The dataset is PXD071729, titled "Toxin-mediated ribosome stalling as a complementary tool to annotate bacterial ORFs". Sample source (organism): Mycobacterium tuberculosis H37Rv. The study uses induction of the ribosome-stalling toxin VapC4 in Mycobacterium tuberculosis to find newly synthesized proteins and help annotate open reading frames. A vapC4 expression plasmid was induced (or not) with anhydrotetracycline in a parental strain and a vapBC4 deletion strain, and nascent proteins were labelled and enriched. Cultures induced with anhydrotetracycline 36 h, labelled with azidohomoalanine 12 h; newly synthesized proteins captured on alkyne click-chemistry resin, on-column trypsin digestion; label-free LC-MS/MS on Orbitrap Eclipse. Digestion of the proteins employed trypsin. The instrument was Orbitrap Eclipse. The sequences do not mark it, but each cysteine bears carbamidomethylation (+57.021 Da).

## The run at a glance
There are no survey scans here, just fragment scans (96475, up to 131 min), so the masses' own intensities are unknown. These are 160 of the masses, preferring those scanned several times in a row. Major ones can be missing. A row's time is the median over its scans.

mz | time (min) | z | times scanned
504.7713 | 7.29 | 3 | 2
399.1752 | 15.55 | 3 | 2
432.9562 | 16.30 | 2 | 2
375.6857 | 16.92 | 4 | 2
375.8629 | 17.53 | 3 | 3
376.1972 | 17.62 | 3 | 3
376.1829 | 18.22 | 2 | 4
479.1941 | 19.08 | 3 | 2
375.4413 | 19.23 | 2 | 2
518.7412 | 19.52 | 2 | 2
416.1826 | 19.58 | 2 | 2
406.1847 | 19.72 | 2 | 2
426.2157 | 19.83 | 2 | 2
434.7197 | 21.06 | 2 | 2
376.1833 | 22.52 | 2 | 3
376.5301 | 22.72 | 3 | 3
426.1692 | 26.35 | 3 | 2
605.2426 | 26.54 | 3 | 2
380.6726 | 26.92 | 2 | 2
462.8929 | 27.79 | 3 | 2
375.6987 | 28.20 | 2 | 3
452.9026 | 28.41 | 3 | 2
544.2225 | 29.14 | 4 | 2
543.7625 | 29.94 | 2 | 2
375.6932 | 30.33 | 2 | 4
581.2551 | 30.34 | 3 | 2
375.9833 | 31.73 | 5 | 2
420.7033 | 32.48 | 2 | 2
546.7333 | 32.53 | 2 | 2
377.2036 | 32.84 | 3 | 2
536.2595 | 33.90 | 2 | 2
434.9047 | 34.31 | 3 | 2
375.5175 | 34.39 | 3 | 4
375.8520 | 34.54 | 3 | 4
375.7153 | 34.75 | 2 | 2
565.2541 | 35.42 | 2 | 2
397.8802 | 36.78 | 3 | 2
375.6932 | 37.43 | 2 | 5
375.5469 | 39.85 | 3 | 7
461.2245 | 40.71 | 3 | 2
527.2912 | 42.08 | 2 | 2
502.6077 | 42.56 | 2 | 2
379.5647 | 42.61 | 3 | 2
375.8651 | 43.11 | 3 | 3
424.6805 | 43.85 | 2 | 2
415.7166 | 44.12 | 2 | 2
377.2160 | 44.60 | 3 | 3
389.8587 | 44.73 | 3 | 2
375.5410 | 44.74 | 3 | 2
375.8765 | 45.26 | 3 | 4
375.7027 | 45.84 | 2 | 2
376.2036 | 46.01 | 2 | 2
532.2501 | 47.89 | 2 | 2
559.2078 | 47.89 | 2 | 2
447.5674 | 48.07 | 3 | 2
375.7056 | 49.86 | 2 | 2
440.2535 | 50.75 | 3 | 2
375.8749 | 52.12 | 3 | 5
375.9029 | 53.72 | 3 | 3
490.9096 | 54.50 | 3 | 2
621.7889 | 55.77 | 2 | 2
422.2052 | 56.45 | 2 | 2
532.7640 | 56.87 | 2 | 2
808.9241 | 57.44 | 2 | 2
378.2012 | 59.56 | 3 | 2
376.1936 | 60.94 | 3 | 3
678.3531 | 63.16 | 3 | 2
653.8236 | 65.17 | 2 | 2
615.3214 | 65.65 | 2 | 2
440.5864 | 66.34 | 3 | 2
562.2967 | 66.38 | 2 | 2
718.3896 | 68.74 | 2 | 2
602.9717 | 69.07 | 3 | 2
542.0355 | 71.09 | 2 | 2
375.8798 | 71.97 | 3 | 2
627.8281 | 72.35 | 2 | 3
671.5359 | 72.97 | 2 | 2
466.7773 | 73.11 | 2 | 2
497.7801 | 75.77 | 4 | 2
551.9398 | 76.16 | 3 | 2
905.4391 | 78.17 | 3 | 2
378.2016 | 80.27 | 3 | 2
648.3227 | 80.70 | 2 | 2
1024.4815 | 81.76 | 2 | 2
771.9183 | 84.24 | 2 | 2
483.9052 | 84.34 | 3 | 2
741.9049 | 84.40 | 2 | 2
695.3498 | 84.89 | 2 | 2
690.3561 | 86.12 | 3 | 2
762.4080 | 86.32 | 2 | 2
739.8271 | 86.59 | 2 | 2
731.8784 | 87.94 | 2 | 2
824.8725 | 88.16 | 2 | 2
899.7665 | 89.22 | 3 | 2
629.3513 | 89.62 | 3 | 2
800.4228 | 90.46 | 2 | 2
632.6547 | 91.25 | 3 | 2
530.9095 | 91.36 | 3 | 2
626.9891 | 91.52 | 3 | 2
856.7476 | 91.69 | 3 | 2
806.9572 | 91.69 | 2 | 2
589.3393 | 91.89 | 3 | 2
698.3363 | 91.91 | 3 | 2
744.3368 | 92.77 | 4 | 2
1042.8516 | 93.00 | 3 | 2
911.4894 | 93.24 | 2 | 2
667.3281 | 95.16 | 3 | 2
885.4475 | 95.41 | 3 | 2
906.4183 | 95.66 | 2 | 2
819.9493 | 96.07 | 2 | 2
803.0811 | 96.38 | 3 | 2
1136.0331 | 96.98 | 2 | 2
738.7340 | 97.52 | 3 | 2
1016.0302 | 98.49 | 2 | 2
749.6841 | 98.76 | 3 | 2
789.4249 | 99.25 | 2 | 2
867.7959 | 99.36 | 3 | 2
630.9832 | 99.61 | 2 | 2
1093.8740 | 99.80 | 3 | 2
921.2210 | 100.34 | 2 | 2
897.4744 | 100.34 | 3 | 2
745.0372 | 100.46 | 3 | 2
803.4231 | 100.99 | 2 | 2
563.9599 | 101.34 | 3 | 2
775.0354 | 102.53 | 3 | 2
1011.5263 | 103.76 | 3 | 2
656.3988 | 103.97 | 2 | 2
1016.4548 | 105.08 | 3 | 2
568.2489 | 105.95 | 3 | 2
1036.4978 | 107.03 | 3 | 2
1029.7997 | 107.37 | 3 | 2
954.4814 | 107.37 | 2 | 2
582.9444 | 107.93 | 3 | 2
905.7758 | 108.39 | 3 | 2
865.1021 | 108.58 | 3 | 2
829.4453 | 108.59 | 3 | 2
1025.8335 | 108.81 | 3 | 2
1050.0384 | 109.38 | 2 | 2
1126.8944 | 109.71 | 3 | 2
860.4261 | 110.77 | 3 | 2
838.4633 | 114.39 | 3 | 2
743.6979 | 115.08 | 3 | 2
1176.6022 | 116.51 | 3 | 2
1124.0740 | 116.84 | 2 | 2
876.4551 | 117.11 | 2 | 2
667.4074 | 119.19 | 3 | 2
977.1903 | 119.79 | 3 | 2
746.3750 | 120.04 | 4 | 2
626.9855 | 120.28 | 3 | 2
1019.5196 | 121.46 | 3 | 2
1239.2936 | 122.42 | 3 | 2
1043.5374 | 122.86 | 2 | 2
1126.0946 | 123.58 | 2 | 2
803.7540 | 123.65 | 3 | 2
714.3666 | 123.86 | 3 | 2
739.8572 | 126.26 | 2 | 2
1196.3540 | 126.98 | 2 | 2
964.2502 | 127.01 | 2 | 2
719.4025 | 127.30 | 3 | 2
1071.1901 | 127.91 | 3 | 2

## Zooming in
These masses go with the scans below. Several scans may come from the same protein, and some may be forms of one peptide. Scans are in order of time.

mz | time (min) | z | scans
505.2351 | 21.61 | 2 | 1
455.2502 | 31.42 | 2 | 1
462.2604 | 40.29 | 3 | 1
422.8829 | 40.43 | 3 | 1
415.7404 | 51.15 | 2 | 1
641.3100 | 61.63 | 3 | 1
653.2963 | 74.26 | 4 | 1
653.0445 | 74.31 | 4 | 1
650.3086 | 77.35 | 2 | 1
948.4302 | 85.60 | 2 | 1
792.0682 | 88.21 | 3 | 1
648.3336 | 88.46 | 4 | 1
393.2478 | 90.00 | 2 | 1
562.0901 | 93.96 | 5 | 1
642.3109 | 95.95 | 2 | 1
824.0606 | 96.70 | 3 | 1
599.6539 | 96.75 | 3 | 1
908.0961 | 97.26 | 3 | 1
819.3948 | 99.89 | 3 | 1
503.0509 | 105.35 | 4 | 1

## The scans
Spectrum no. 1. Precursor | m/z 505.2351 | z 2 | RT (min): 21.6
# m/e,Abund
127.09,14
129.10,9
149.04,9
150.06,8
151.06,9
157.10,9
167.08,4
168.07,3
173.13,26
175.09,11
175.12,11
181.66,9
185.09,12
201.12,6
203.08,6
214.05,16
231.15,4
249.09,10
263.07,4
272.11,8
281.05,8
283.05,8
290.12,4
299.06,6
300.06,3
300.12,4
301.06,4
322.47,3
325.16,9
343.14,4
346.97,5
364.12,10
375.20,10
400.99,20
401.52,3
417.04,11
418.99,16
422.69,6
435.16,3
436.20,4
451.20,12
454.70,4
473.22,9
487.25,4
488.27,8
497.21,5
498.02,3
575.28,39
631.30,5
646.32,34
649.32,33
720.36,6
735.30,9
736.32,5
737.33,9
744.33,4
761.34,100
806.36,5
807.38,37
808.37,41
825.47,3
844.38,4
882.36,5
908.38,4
Best candidate: AMSAPSSGSSK
ID confidence: very likely
From: Multifunctional 2-oxoglutarate metabolism enzyme (kgd, P9WIS5)
Peak identities: {"y9": 807.38, "y7": 649.32, "a2": 175.09, "y1-H2O": 129.10, "y7²⁺": 325.16, "b3-H2O": 272.11, "b2": 203.08, "y8": 720.36, "y7-H2O": 631.30, "b4-H2O": 343.14, "b3": 290.12}
Likely co-fragmented peptide: TM[Oxidation]DAAEAER (2+, m/z 505.22): y1 175.12, b2 249.09, b3 364.12, y3 375.20, y5 575.28, y6 646.32, y7 761.34, y8 908.38

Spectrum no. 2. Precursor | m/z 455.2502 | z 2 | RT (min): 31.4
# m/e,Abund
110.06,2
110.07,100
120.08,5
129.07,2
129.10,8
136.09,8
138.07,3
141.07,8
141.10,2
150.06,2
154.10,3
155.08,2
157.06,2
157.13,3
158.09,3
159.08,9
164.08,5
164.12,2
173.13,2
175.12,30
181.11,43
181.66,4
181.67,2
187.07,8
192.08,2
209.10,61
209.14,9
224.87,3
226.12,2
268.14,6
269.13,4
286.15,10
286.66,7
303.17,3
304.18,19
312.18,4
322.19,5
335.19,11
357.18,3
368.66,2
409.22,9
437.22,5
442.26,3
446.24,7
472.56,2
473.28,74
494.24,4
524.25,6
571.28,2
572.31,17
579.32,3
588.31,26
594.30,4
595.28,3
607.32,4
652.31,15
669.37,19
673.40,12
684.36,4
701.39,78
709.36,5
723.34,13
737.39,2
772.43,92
Best candidate: HALDGIQR
ID confidence: near certain
From: Multifunctional 2-oxoglutarate metabolism enzyme (kgd, P9WIS5)
Peak identities: {"imm(H)": 110.07, "y7": 772.43, "y6": 701.39, "y4": 473.28, "b2": 209.10, "a2": 181.11, "y1": 175.12, "y5": 588.31, "b3-H2O": 304.18, "y2-NH3": 286.15, "a4": 409.22, "p-H2O²⁺": 446.24, "b4": 437.22, "b3": 322.19, "b5": 494.24, "b6": 607.32, "ALDG internal": 357.18, "y1-NH3": 158.09, "a6": 579.32, "y2": 303.17, "y5-NH3": 571.28}

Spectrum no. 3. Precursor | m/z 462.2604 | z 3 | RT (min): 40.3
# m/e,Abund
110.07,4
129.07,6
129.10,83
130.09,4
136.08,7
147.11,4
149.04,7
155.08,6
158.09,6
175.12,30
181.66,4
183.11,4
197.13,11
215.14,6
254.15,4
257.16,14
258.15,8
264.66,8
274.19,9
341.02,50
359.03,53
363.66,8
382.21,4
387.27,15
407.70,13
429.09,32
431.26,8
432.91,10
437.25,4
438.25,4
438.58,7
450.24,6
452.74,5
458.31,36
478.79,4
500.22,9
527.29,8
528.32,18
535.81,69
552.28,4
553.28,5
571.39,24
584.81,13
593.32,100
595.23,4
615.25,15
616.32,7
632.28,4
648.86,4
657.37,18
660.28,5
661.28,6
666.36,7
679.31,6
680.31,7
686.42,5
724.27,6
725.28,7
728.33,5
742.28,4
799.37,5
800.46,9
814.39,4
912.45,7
Best candidate: AKDNRNDLAIVR
ID confidence: near certain
From: Multifunctional 2-oxoglutarate metabolism enzyme (kgd, P9WIS5)
Peak identities: {"y10²⁺": 593.32, "y9²⁺": 535.81, "y4": 458.31, "y1": 175.12, "y5": 571.39, "y11²⁺": 657.37, "y3": 387.27, "y2-NH3": 257.16, "b7²⁺": 407.70, "y10-NH3²⁺": 584.81, "y2": 274.19, "y7": 800.46, "DNRN internal": 500.22, "y9-NH3²⁺": 527.29, "y11³⁺": 438.58, "y1-NH3": 158.09, "y6": 686.42, "y11-NH3²⁺": 648.86, "b7": 814.39, "y8²⁺": 478.79, "b2-NH3": 183.11}

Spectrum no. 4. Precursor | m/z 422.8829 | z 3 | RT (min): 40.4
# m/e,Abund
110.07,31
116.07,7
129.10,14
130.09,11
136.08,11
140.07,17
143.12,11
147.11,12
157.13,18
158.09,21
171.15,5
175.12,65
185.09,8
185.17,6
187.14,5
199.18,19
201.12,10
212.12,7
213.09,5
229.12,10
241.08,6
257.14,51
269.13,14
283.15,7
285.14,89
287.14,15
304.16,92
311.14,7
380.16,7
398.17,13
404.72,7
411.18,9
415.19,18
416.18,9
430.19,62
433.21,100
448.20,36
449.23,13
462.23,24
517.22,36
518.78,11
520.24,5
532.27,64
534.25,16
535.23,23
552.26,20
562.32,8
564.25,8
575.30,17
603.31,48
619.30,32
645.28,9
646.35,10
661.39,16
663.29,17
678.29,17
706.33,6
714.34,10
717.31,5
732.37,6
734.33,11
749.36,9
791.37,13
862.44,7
Best candidate: ETLDRYENVK
ID confidence: very likely
From: Multifunctional 2-oxoglutarate metabolism enzyme (kgd, P9WIS5)
Peak identities: {"y7²⁺": 462.23, "b9-NH3²⁺": 552.26, "y1-H2O": 129.10, "y1": 147.11, "imm(Y)": 136.08, "y8²⁺": 518.78, "y1-NH3": 130.09, "y6²⁺": 404.72, "b2-H2O": 213.09}
Likely co-fragmented peptide: HFYSQAVEER (3+, m/z 422.54): y1 175.12, b2 285.14, y2 304.16, y3 433.21, b3 448.20, y4 532.27, y5 603.31, b5 663.29, b6 734.33

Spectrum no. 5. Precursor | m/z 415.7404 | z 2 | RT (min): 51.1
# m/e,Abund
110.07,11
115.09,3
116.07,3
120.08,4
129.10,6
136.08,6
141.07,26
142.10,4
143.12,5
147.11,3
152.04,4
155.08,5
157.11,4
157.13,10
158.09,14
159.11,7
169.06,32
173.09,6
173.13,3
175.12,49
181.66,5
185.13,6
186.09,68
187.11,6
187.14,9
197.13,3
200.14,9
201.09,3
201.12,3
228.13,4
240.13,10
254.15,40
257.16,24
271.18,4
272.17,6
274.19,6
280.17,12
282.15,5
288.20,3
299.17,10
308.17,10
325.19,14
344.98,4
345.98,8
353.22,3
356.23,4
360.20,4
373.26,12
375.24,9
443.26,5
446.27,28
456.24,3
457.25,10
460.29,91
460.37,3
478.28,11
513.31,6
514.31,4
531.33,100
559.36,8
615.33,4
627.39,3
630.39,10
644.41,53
Best candidate: EAALASLR
ID confidence: near certain
From: Conserved protein (Rv3231c, O05876)
Peak identities: {"y1": 175.12, "y4": 446.27, "y1-NH3": 158.09, "y6": 630.39, "y3": 375.24, "y5": 559.36, "a2": 173.09, "y1-H2O": 157.11, "y2-NH3": 271.18, "b2": 201.09, "y2": 288.20}
Likely co-fragmented peptide: ANLASVVR (2+, m/z 415.25): b2 186.09, y2 274.19, b3 299.17, y3 373.26, y4 460.29, y5 531.33, y6 644.41

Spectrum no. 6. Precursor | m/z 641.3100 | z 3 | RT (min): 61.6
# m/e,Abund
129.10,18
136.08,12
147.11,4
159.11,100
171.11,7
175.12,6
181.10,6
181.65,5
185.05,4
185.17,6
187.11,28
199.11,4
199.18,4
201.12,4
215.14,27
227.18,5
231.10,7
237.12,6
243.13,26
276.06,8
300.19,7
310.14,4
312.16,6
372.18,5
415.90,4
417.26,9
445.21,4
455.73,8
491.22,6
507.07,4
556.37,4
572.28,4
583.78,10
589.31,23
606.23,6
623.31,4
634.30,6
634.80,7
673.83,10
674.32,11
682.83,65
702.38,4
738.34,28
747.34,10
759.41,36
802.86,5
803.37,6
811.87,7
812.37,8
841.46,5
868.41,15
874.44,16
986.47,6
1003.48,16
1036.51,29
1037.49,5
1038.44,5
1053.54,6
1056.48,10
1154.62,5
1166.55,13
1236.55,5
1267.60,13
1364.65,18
Best candidate: SVLEEPTYEDGIGDRNK
ID confidence: near certain
From: Multifunctional 2-oxoglutarate metabolism enzyme (kgd, P9WIS5)
Peak identities: {"a2": 159.11, "y12²⁺": 682.83, "y7": 759.41, "b2": 187.11, "y13-H2O²⁺": 738.34, "LE-CO internal": 215.14, "LE internal": 243.13, "y5": 589.31, "y12": 1364.65, "y1-H2O": 129.10, "y8": 874.44, "y9": 1003.48, "y15²⁺": 868.41, "y11": 1267.60, "y10": 1166.55, "imm(Y)": 136.08, "y12-H2O²⁺+i": 674.32, "y13²⁺": 747.34, "y10²⁺": 583.78, "y12-H2O²⁺": 673.83, "y3": 417.26, "y14²⁺+i": 812.37, "GI internal": 171.11, "b3": 300.19, "y11²⁺+i": 634.80, "y14²⁺": 811.87, "y11²⁺": 634.30, "y14-H2O²⁺+i": 803.37, "EPTY internal": 491.22, "PT-H2O internal": 181.10, "y14-H2O²⁺": 802.86, "LEE internal": 372.18, "PT internal": 199.11, "y1": 147.11, "y5-NH3": 572.28}

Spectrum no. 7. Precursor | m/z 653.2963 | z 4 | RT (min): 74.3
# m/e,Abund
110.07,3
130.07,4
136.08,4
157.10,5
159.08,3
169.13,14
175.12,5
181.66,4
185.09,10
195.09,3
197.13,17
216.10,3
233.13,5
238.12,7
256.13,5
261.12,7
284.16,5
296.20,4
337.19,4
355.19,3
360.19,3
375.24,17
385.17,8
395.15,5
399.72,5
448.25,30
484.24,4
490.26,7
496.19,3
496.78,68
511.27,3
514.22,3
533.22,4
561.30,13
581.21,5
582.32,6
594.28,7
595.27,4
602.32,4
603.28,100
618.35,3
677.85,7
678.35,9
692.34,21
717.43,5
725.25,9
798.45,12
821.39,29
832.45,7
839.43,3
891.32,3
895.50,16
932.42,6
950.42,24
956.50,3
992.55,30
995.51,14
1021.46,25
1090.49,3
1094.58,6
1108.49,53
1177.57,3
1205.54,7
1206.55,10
Best candidate: GHNEGDDPSMTNPYVYDVVDTKR isolated at M+1
ID confidence: very likely
From: Multifunctional 2-oxoglutarate metabolism enzyme (kgd, P9WIS5)
Peak identities: {"y8": 995.51, "y11²⁺+i": 678.35, "b7": 725.25, "y11²⁺": 677.85, "y7": 832.45, "y9": 1094.58, "y1": 175.12, "y6": 717.43, "imm(Y)": 136.08, "y5": 618.35, "b9-H2O": 891.32, "b2": 195.09, "imm(H)": 110.07}

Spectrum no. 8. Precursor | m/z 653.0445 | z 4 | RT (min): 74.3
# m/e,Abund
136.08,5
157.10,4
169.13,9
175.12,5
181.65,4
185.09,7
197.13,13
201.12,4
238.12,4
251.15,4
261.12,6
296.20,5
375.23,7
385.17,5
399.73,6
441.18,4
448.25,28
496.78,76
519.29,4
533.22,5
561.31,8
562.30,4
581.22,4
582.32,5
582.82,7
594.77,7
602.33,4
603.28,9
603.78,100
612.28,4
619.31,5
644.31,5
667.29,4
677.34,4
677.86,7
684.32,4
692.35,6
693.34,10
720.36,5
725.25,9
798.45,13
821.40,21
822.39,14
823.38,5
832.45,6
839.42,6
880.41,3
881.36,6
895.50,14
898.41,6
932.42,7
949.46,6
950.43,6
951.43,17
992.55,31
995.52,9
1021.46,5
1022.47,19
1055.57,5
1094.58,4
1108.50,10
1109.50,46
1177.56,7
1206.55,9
Best candidate: GHNEGDDPSMTNPYVYDVVDTKR
ID confidence: very likely
From: Multifunctional 2-oxoglutarate metabolism enzyme (kgd, P9WIS5)
Peak identities: {"y8": 995.52, "b7": 725.25, "y11²⁺": 677.86, "y7": 832.45, "y1": 175.12, "imm(Y)": 136.08, "y9": 1094.58, "y4": 519.29}
Likely co-fragmented peptide: VPSAEEMADSLR (2+, m/z 652.81): b2 197.13, y3 375.23, y6 692.35, y8 950.43, y9 1021.46, y10 1108.50

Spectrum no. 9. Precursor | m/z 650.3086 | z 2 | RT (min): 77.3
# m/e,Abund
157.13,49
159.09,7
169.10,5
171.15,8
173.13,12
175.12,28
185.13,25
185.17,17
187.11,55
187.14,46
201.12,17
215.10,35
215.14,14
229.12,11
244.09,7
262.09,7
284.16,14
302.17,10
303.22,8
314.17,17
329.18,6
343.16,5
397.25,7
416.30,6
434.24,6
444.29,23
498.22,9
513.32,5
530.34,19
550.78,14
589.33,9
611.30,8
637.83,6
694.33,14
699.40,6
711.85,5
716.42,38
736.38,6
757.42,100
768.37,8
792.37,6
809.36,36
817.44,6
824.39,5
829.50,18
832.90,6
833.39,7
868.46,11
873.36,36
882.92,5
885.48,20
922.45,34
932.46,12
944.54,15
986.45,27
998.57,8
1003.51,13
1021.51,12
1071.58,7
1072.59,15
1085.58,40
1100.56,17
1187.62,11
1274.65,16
Best candidate: DVVIDM[Oxidation]LCYR
ID confidence: near certain
From: Multifunctional 2-oxoglutarate metabolism enzyme (kgd, P9WIS5)
Peak identities: {"a2": 187.11, "y6-CH4SO": 809.36, "y6": 873.36, "b2": 215.10, "y7-CH4SO": 922.45, "y1": 175.12, "y7": 986.45, "b3": 314.17, "y5-CH4SO": 694.33, "y8-CH4SO": 1021.51, "y3": 498.22, "y4": 611.30}
Likely co-fragmented peptide: ALVENM[Oxidation]SDQDIWNLKR (3+, m/z 649.99): b2 185.13, y2 303.22, y3 416.30, y4 530.34, y5 716.42, y6 829.50, y7 944.54, y8 1072.59, y9 1187.62, y10 1274.65

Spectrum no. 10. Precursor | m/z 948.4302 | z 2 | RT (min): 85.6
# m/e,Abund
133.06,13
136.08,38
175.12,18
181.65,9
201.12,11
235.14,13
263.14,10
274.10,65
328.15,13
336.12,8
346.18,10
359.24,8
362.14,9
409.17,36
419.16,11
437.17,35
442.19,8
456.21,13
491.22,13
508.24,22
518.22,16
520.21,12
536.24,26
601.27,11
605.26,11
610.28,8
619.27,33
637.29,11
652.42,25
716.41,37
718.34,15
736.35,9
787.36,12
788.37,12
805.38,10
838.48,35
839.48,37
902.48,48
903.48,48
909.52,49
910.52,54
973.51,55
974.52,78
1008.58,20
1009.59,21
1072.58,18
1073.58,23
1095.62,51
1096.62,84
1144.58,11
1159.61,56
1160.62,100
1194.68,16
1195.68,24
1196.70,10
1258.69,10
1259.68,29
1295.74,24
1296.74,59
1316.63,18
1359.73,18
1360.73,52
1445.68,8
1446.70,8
Best candidate: ESYAEGDDEELAEVALR
ID confidence: very likely
From: Conserved protein (Rv3231c, O05876)
Peak identities: {"imm(Y)": 136.08, "y1": 175.12, "y12": 1316.63, "y10": 1144.58, "b3-H2O": 362.14, "y3": 359.24, "y13": 1445.68}
Likely co-fragmented peptide: TGDYVTVSVAGEPVM[Oxidation]VVR (2+, m/z 947.98): b3 274.10, b4 437.17, b5 536.24, b6 637.29, y6 716.41, b7 736.35, y8 902.48, y9 973.51, y10 1072.58, y11 1159.61, y13 1359.73

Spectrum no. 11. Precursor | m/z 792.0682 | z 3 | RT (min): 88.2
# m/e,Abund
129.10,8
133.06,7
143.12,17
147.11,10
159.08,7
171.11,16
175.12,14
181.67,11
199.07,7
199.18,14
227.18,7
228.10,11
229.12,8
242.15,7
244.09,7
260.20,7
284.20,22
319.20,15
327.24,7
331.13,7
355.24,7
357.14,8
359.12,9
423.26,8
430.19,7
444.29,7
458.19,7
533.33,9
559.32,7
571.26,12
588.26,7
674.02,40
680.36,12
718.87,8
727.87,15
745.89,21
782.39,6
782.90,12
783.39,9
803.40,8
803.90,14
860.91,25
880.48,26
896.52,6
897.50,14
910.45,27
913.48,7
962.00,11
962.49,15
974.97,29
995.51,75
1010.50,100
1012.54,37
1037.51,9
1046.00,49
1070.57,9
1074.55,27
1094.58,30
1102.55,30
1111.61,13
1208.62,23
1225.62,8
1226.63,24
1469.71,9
Best candidate: AVLAAEVDDATYRPDLDDAVVR
ID confidence: near certain
From: Conserved protein (Rv3231c, O05876)
Peak identities: {"y18²⁺": 1010.50, "y19²⁺": 1046.00, "y20²⁺": 1102.55, "y17²⁺": 974.97, "y16²⁺": 910.45, "y15²⁺": 860.91, "b3": 284.20, "y13²⁺": 745.89, "a2": 143.12, "b2": 171.11, "b14-H2O²⁺": 727.87, "y14²⁺+i": 803.90, "y1": 175.12, "y14²⁺": 803.40, "y5": 559.32, "y4": 444.29, "b4": 355.24, "a4": 327.24}

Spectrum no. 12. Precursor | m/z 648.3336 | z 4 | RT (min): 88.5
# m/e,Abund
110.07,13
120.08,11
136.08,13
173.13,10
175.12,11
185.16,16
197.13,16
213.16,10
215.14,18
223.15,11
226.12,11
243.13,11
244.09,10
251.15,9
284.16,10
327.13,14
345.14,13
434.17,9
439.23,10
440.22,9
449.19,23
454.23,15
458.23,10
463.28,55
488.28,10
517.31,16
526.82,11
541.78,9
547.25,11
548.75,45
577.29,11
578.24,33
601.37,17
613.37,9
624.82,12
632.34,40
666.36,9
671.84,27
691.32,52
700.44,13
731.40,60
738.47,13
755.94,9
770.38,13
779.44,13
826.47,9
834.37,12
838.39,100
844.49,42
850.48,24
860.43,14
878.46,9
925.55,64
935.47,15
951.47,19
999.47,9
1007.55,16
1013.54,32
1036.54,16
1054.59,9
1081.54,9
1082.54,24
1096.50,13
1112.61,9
Best candidate: HIGVEYAHILDPEQKEWLEQR
ID confidence: very likely
From: Multifunctional 2-oxoglutarate metabolism enzyme (kgd, P9WIS5)
Peak identities: {"y10²⁺": 671.84, "b8²⁺": 454.23, "y6": 860.43, "imm(Y)": 136.08, "imm(H)": 110.07, "b7": 770.38, "b11²⁺": 624.82, "y1": 175.12, "a2": 223.15, "b2": 251.15}
Likely co-fragmented peptide: SPVYALINTYR (2+, m/z 648.85): b3 284.16, y3 439.23, y5 666.36, y6 779.44, y7 850.48, y8 1013.54, y9 1112.61

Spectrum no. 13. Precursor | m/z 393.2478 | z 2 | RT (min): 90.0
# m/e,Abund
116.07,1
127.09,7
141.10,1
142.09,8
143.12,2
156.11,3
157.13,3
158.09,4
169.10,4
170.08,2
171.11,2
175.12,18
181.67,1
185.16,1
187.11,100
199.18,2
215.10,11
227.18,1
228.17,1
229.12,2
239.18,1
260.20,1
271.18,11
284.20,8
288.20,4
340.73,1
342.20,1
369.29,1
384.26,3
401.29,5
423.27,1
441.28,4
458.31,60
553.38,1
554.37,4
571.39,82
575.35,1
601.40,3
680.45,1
Best candidate: DVLGLLR
ID confidence: very likely
From: Multifunctional 2-oxoglutarate metabolism enzyme (kgd, P9WIS5)
Peak identities: {"a2": 187.11, "y5": 571.39, "y4": 458.31, "y1": 175.12, "y2-NH3": 271.18, "b2": 215.10, "LGL internal": 284.20, "y3": 401.29, "y5-NH3": 554.37, "y2": 288.20, "y4-NH3": 441.28, "y1-NH3": 158.09, "y3-NH3": 384.26, "LL-CO internal": 199.18, "LG internal": 171.11, "LG-CO internal": 143.12, "LL internal": 227.18}

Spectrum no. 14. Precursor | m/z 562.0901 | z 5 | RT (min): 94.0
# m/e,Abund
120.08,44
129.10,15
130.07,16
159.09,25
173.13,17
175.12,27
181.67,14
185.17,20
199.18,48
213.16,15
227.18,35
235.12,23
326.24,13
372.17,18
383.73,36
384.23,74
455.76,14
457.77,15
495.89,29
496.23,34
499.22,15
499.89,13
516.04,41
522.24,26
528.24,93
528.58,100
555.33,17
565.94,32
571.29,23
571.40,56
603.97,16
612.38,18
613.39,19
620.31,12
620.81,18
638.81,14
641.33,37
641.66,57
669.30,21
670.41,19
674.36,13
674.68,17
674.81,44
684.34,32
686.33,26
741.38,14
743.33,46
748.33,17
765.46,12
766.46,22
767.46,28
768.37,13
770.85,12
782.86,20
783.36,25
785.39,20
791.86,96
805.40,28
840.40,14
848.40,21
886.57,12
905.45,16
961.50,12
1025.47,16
Best candidate: WGQLSNVVLLLPHGHEGQGPDHTSAR isolated at M+1
ID confidence: near certain
From: Multifunctional 2-oxoglutarate metabolism enzyme (kgd, P9WIS5)
Peak identities: {"y15³⁺+i": 528.58, "y15²⁺": 791.86, "y15³⁺": 528.24, "y18³⁺+i": 641.66, "y14²⁺": 743.33, "y13²⁺": 674.81, "y18³⁺": 641.33, "y14³⁺+i": 496.23, "y16³⁺": 565.94, "y14³⁺": 495.89, "y1": 175.12, "b6": 686.33, "y7": 783.36, "imm(W)": 159.09, "y5": 571.29, "b6-NH3": 669.30, "y16²⁺": 848.40, "b7": 785.39, "y15-H2O²⁺": 782.86, "b3": 372.17, "y10": 1025.47, "y8": 840.40, "y19³⁺": 674.36, "VLL internal": 326.24, "b7-NH3": 768.37, "y18²⁺": 961.50}

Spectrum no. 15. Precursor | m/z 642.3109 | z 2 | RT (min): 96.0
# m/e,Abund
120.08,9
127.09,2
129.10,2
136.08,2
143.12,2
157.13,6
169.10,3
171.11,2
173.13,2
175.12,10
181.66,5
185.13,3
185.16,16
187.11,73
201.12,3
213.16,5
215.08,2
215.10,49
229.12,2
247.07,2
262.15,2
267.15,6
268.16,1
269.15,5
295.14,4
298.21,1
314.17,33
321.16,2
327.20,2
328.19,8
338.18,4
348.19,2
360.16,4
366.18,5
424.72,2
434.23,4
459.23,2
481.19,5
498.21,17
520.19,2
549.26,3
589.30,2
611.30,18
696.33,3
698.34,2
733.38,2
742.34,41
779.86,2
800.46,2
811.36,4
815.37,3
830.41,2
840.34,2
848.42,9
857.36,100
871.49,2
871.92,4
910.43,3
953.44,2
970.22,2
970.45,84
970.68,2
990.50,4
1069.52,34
Against scan 9, this peptide measures about 16.00 Da lighter. Recurring here: that scan's b2, b3, y1, y3 and y4. Shifted by that mass: scan 9's y6 to 857.36, y7 to 970.45.
Best candidate: DVVIDMLCYR
ID confidence: near certain
From: Multifunctional 2-oxoglutarate metabolism enzyme (kgd, P9WIS5)
Peak identities: {"y6": 857.36, "y7": 970.45, "a2": 187.11, "b2": 215.10, "y5": 742.34, "y8": 1069.52, "b3": 314.17, "y4": 611.30, "y3": 498.21, "VI-CO internal": 185.16, "y1": 175.12, "VID internal": 328.19, "y3-NH3": 481.19, "VI internal": 213.16, "y2": 338.18, "IDM internal": 360.16, "ID-CO internal": 201.12, "imm(Y)": 136.08, "ID internal": 229.12, "y2-NH3": 321.16, "DMLC internal": 520.19, "DM internal": 247.07, "y6-NH3": 840.34, "VIDM internal": 459.23}

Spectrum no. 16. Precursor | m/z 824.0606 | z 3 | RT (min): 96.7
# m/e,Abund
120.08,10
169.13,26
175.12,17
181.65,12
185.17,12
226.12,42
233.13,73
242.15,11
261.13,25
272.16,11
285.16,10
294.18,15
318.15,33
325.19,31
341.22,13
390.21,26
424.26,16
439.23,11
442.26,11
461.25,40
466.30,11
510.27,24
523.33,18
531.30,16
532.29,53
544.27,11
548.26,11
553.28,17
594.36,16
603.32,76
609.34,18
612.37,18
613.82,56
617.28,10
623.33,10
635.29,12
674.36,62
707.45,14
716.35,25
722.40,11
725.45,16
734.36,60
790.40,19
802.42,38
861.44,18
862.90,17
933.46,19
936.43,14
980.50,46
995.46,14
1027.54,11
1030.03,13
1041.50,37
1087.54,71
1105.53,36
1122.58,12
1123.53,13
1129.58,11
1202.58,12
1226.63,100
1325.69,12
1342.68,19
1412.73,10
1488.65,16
Best candidate: M[Oxidation]IGAPIFHVNGDDPEACVWVAR
ID confidence: near certain
From: Multifunctional 2-oxoglutarate metabolism enzyme (kgd, P9WIS5)
Peak identities: {"a2": 233.13, "y9": 1087.54, "GAP internal": 226.12, "y18²⁺": 1041.50, "y20²⁺": 1105.53, "b3": 318.15, "b4-CH4SO": 325.19, "b2": 261.13, "y6": 790.40, "y7": 861.44, "y15²⁺": 862.90, "y1": 175.12, "y4": 531.30, "y13": 1488.65, "y16²⁺": 936.43, "y9²⁺": 544.27, "IGA internal": 242.15, "imm(F)": 120.08}
Likely co-fragmented peptide: VLQTVALPQVNAVPQQGHSVPPVMQAAAAASGR (4+, m/z 823.95): b3 341.22, y4 390.21, y5 461.25, y6 532.29, y7 603.32, b6 612.37, y8 674.36, b7 725.45, y9 802.42, y10 933.46, y12 1129.58, y13 1226.63, y15 1412.73

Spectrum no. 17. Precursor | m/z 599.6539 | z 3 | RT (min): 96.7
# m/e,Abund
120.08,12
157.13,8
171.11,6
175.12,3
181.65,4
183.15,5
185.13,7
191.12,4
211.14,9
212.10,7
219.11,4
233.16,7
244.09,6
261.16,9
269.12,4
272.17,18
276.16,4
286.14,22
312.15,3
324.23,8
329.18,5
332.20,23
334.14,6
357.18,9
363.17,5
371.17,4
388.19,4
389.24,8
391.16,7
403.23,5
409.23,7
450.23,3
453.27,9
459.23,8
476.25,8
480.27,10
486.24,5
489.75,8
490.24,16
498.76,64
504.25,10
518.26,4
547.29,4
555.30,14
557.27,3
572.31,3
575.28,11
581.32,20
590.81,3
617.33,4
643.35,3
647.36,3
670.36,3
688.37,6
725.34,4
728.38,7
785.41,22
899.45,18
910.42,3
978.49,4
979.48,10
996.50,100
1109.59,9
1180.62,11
Best candidate: IGDAFLALPNGFTAHPR
ID confidence: near certain
From: Multifunctional 2-oxoglutarate metabolism enzyme (kgd, P9WIS5)
Peak identities: {"y9": 996.50, "y9²⁺": 498.76, "AFL internal": 332.20, "b3": 286.14, "y7": 785.41, "y5": 581.32, "y2": 272.17, "y8": 899.45, "y9-NH3²⁺": 490.24, "y10²⁺": 555.30, "imm(F)": 120.08, "y11": 1180.62, "y9-NH3": 979.48, "b5": 504.25, "y4": 480.27, "FL internal": 261.16, "LP internal": 211.14, "y10": 1109.59, "b4": 357.18, "y9-H2O²⁺": 489.75, "a5": 476.25, "LA-CO internal": 157.13, "LA internal": 185.13, "y6": 728.38, "y3": 409.23, "GDAF internal": 391.16, "FL-CO internal": 233.16, "PN internal": 212.10, "b7": 688.37, "GDA internal": 244.09, "DAF internal": 334.14, "b2": 171.11, "AFLA internal": 403.23, "a4": 329.18, "b5-H2O": 486.24, "LP-CO internal": 183.15, "y9-H2O": 978.49, "PNG internal": 269.12, "AF internal": 219.11, "b6": 617.33, "AF-CO internal": 191.12, "y1": 175.12, "b7-H2O": 670.36, "y8²⁺": 450.23, "y12²⁺": 647.36, "y11²⁺": 590.81}

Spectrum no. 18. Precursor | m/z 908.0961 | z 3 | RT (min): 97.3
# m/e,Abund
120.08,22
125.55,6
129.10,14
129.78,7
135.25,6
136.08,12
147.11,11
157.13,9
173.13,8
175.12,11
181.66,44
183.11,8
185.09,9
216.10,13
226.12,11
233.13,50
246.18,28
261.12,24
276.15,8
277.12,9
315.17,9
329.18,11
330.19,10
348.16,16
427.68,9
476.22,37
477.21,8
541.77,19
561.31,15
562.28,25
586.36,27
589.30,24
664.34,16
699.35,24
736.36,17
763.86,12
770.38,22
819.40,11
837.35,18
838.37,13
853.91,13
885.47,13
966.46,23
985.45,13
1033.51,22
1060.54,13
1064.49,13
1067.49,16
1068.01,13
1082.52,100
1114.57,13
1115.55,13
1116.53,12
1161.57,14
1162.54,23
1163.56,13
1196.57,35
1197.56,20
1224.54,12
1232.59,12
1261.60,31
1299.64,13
Best candidate: PYSQIFTEFEGNLNPSQAHGSGDVK
ID confidence: near certain
From: Multifunctional 2-oxoglutarate metabolism enzyme (kgd, P9WIS5)
Peak identities: {"y11": 1082.52, "a2": 233.13, "b4": 476.22, "y12": 1196.57, "y2": 246.18, "y6": 562.28, "b5": 589.30, "y7": 699.35, "b2": 261.12, "b8": 966.46, "imm(F)": 120.08, "y8": 770.38, "y11²⁺": 541.77, "b6": 736.36, "y20²⁺": 1067.49, "b3": 348.16, "y1-H2O": 129.10, "SQ internal": 216.10, "imm(Y)": 136.08, "y1": 147.11, "SQI internal": 329.18, "b7-H2O": 819.40, "PS internal": 185.09, "EF internal": 277.12}

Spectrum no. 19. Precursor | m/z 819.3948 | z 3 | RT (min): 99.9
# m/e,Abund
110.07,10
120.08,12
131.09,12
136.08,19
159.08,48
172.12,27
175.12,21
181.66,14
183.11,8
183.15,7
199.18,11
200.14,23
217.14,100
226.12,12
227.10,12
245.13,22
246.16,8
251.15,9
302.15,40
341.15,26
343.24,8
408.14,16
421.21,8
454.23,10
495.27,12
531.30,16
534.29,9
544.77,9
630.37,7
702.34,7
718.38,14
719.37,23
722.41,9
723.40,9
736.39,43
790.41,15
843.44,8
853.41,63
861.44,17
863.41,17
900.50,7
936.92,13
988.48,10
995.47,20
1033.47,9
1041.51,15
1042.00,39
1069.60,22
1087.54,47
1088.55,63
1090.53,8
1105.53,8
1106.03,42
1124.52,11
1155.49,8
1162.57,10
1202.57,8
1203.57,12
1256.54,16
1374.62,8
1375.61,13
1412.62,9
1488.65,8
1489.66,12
Best candidate: MIGAPIFHVN[Deamidated]GDDPEACVWVAR isolated at M+1
ID confidence: very likely
From: Multifunctional 2-oxoglutarate metabolism enzyme (kgd, P9WIS5)
Peak identities: {"a2": 217.14, "y9+i": 1088.55, "y9": 1087.54, "y20²⁺": 1106.03, "b3": 302.15, "y18²⁺": 1042.00, "b2": 245.13, "y1": 175.12, "y7": 861.44, "y4": 531.30, "y6": 790.41, "y12+i": 1375.61, "y16²⁺": 936.92, "imm(F)": 120.08, "y10+i": 1203.57, "y13": 1489.66, "GAP internal": 226.12, "imm(H)": 110.07, "y21²⁺": 1162.57, "y18-NH3²⁺": 1033.47, "y10": 1202.57, "y2": 246.16, "y12": 1374.62, "y5": 630.37}

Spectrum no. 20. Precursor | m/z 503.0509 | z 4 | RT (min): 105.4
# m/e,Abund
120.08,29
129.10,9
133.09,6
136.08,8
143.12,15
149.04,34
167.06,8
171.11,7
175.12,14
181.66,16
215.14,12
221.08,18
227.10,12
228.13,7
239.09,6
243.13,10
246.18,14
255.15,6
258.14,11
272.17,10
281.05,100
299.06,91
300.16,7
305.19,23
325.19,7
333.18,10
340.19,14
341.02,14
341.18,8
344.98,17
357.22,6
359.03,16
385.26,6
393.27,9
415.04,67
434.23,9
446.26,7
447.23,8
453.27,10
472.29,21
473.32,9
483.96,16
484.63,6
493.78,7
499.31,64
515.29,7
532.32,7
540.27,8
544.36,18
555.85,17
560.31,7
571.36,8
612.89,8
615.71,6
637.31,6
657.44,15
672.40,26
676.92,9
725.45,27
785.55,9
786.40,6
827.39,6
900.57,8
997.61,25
Best candidate: FGLELPELLPDKLAGIKR
ID confidence: near certain
From: Multifunctional 2-oxoglutarate metabolism enzyme (kgd, P9WIS5)
Peak identities: {"y9²⁺": 499.31, "imm(F)": 120.08, "y13²⁺": 725.45, "y9": 997.61, "y5": 544.36, "y10²⁺": 555.85, "y13³⁺": 483.96, "y6": 657.44, "ELP internal": 340.19, "y1": 175.12, "LELP internal": 453.27, "y7": 785.55, "y12²⁺": 676.92, "y7²⁺": 393.27, "y4": 473.32, "y8": 900.57, "b4": 447.23, "PDK internal": 341.18, "b5": 560.31, "GLE internal": 300.16, "a5": 532.32, "b7": 786.40}

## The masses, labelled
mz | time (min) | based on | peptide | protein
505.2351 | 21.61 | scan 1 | AMSAPSSGSSK | kgd
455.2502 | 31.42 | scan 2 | HALDGIQR | kgd
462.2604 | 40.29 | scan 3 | AKDNRNDLAIVR | kgd
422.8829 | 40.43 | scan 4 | ETLDRYENVK | kgd
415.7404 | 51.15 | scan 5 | EAALASLR | Conserved protein (O05876)
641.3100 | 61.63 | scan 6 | SVLEEPTYEDGIGDRNK | kgd
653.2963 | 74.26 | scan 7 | GHNEGDDPSMTNPYVYDVVDTKR isolated at M+1 | kgd
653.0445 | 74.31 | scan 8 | GHNEGDDPSMTNPYVYDVVDTKR | kgd
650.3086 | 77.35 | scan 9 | DVVIDM[Oxidation]LCYR | kgd
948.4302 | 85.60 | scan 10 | ESYAEGDDEELAEVALR | Conserved protein (O05876)
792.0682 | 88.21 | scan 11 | AVLAAEVDDATYRPDLDDAVVR | Conserved protein (O05876)
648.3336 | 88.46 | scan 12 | HIGVEYAHILDPEQKEWLEQR | kgd
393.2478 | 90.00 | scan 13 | DVLGLLR | kgd
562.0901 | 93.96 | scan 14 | WGQLSNVVLLLPHGHEGQGPDHTSAR isolated at M+1 | kgd
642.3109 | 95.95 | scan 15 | DVVIDMLCYR | kgd
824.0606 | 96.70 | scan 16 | M[Oxidation]IGAPIFHVNGDDPEACVWVAR | kgd
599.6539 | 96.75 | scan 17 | IGDAFLALPNGFTAHPR | kgd
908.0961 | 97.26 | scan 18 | PYSQIFTEFEGNLNPSQAHGSGDVK | kgd
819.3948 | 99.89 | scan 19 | MIGAPIFHVN[Deamidated]GDDPEACVWVAR isolated at M+1 | kgd
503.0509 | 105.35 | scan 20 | FGLELPELLPDKLAGIKR | kgd

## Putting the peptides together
- Scans 1, 2, 3, 4, 6, 7, 8, 9, 12, 13, 14, 15, 16, 17, 18, 19 and 20: 14 peptides of Multifunctional 2-oxoglutarate metabolism enzyme (kgd, P9WIS5). These scans cover residues 436-442, 448-468, 555-579, 705-726, 738-747, 750-772, 847-863, 1003-1028, 1059-1066, 1096-1112, 1132-1143, 1157-1166, 1184-1201 and 1206-1216 of its 1231 residues.
- Scans 5, 10 and 11: 3 peptides of Conserved protein (Rv3231c, O05876). These scans cover residues 38-62 and 80-101 of its 169 residues.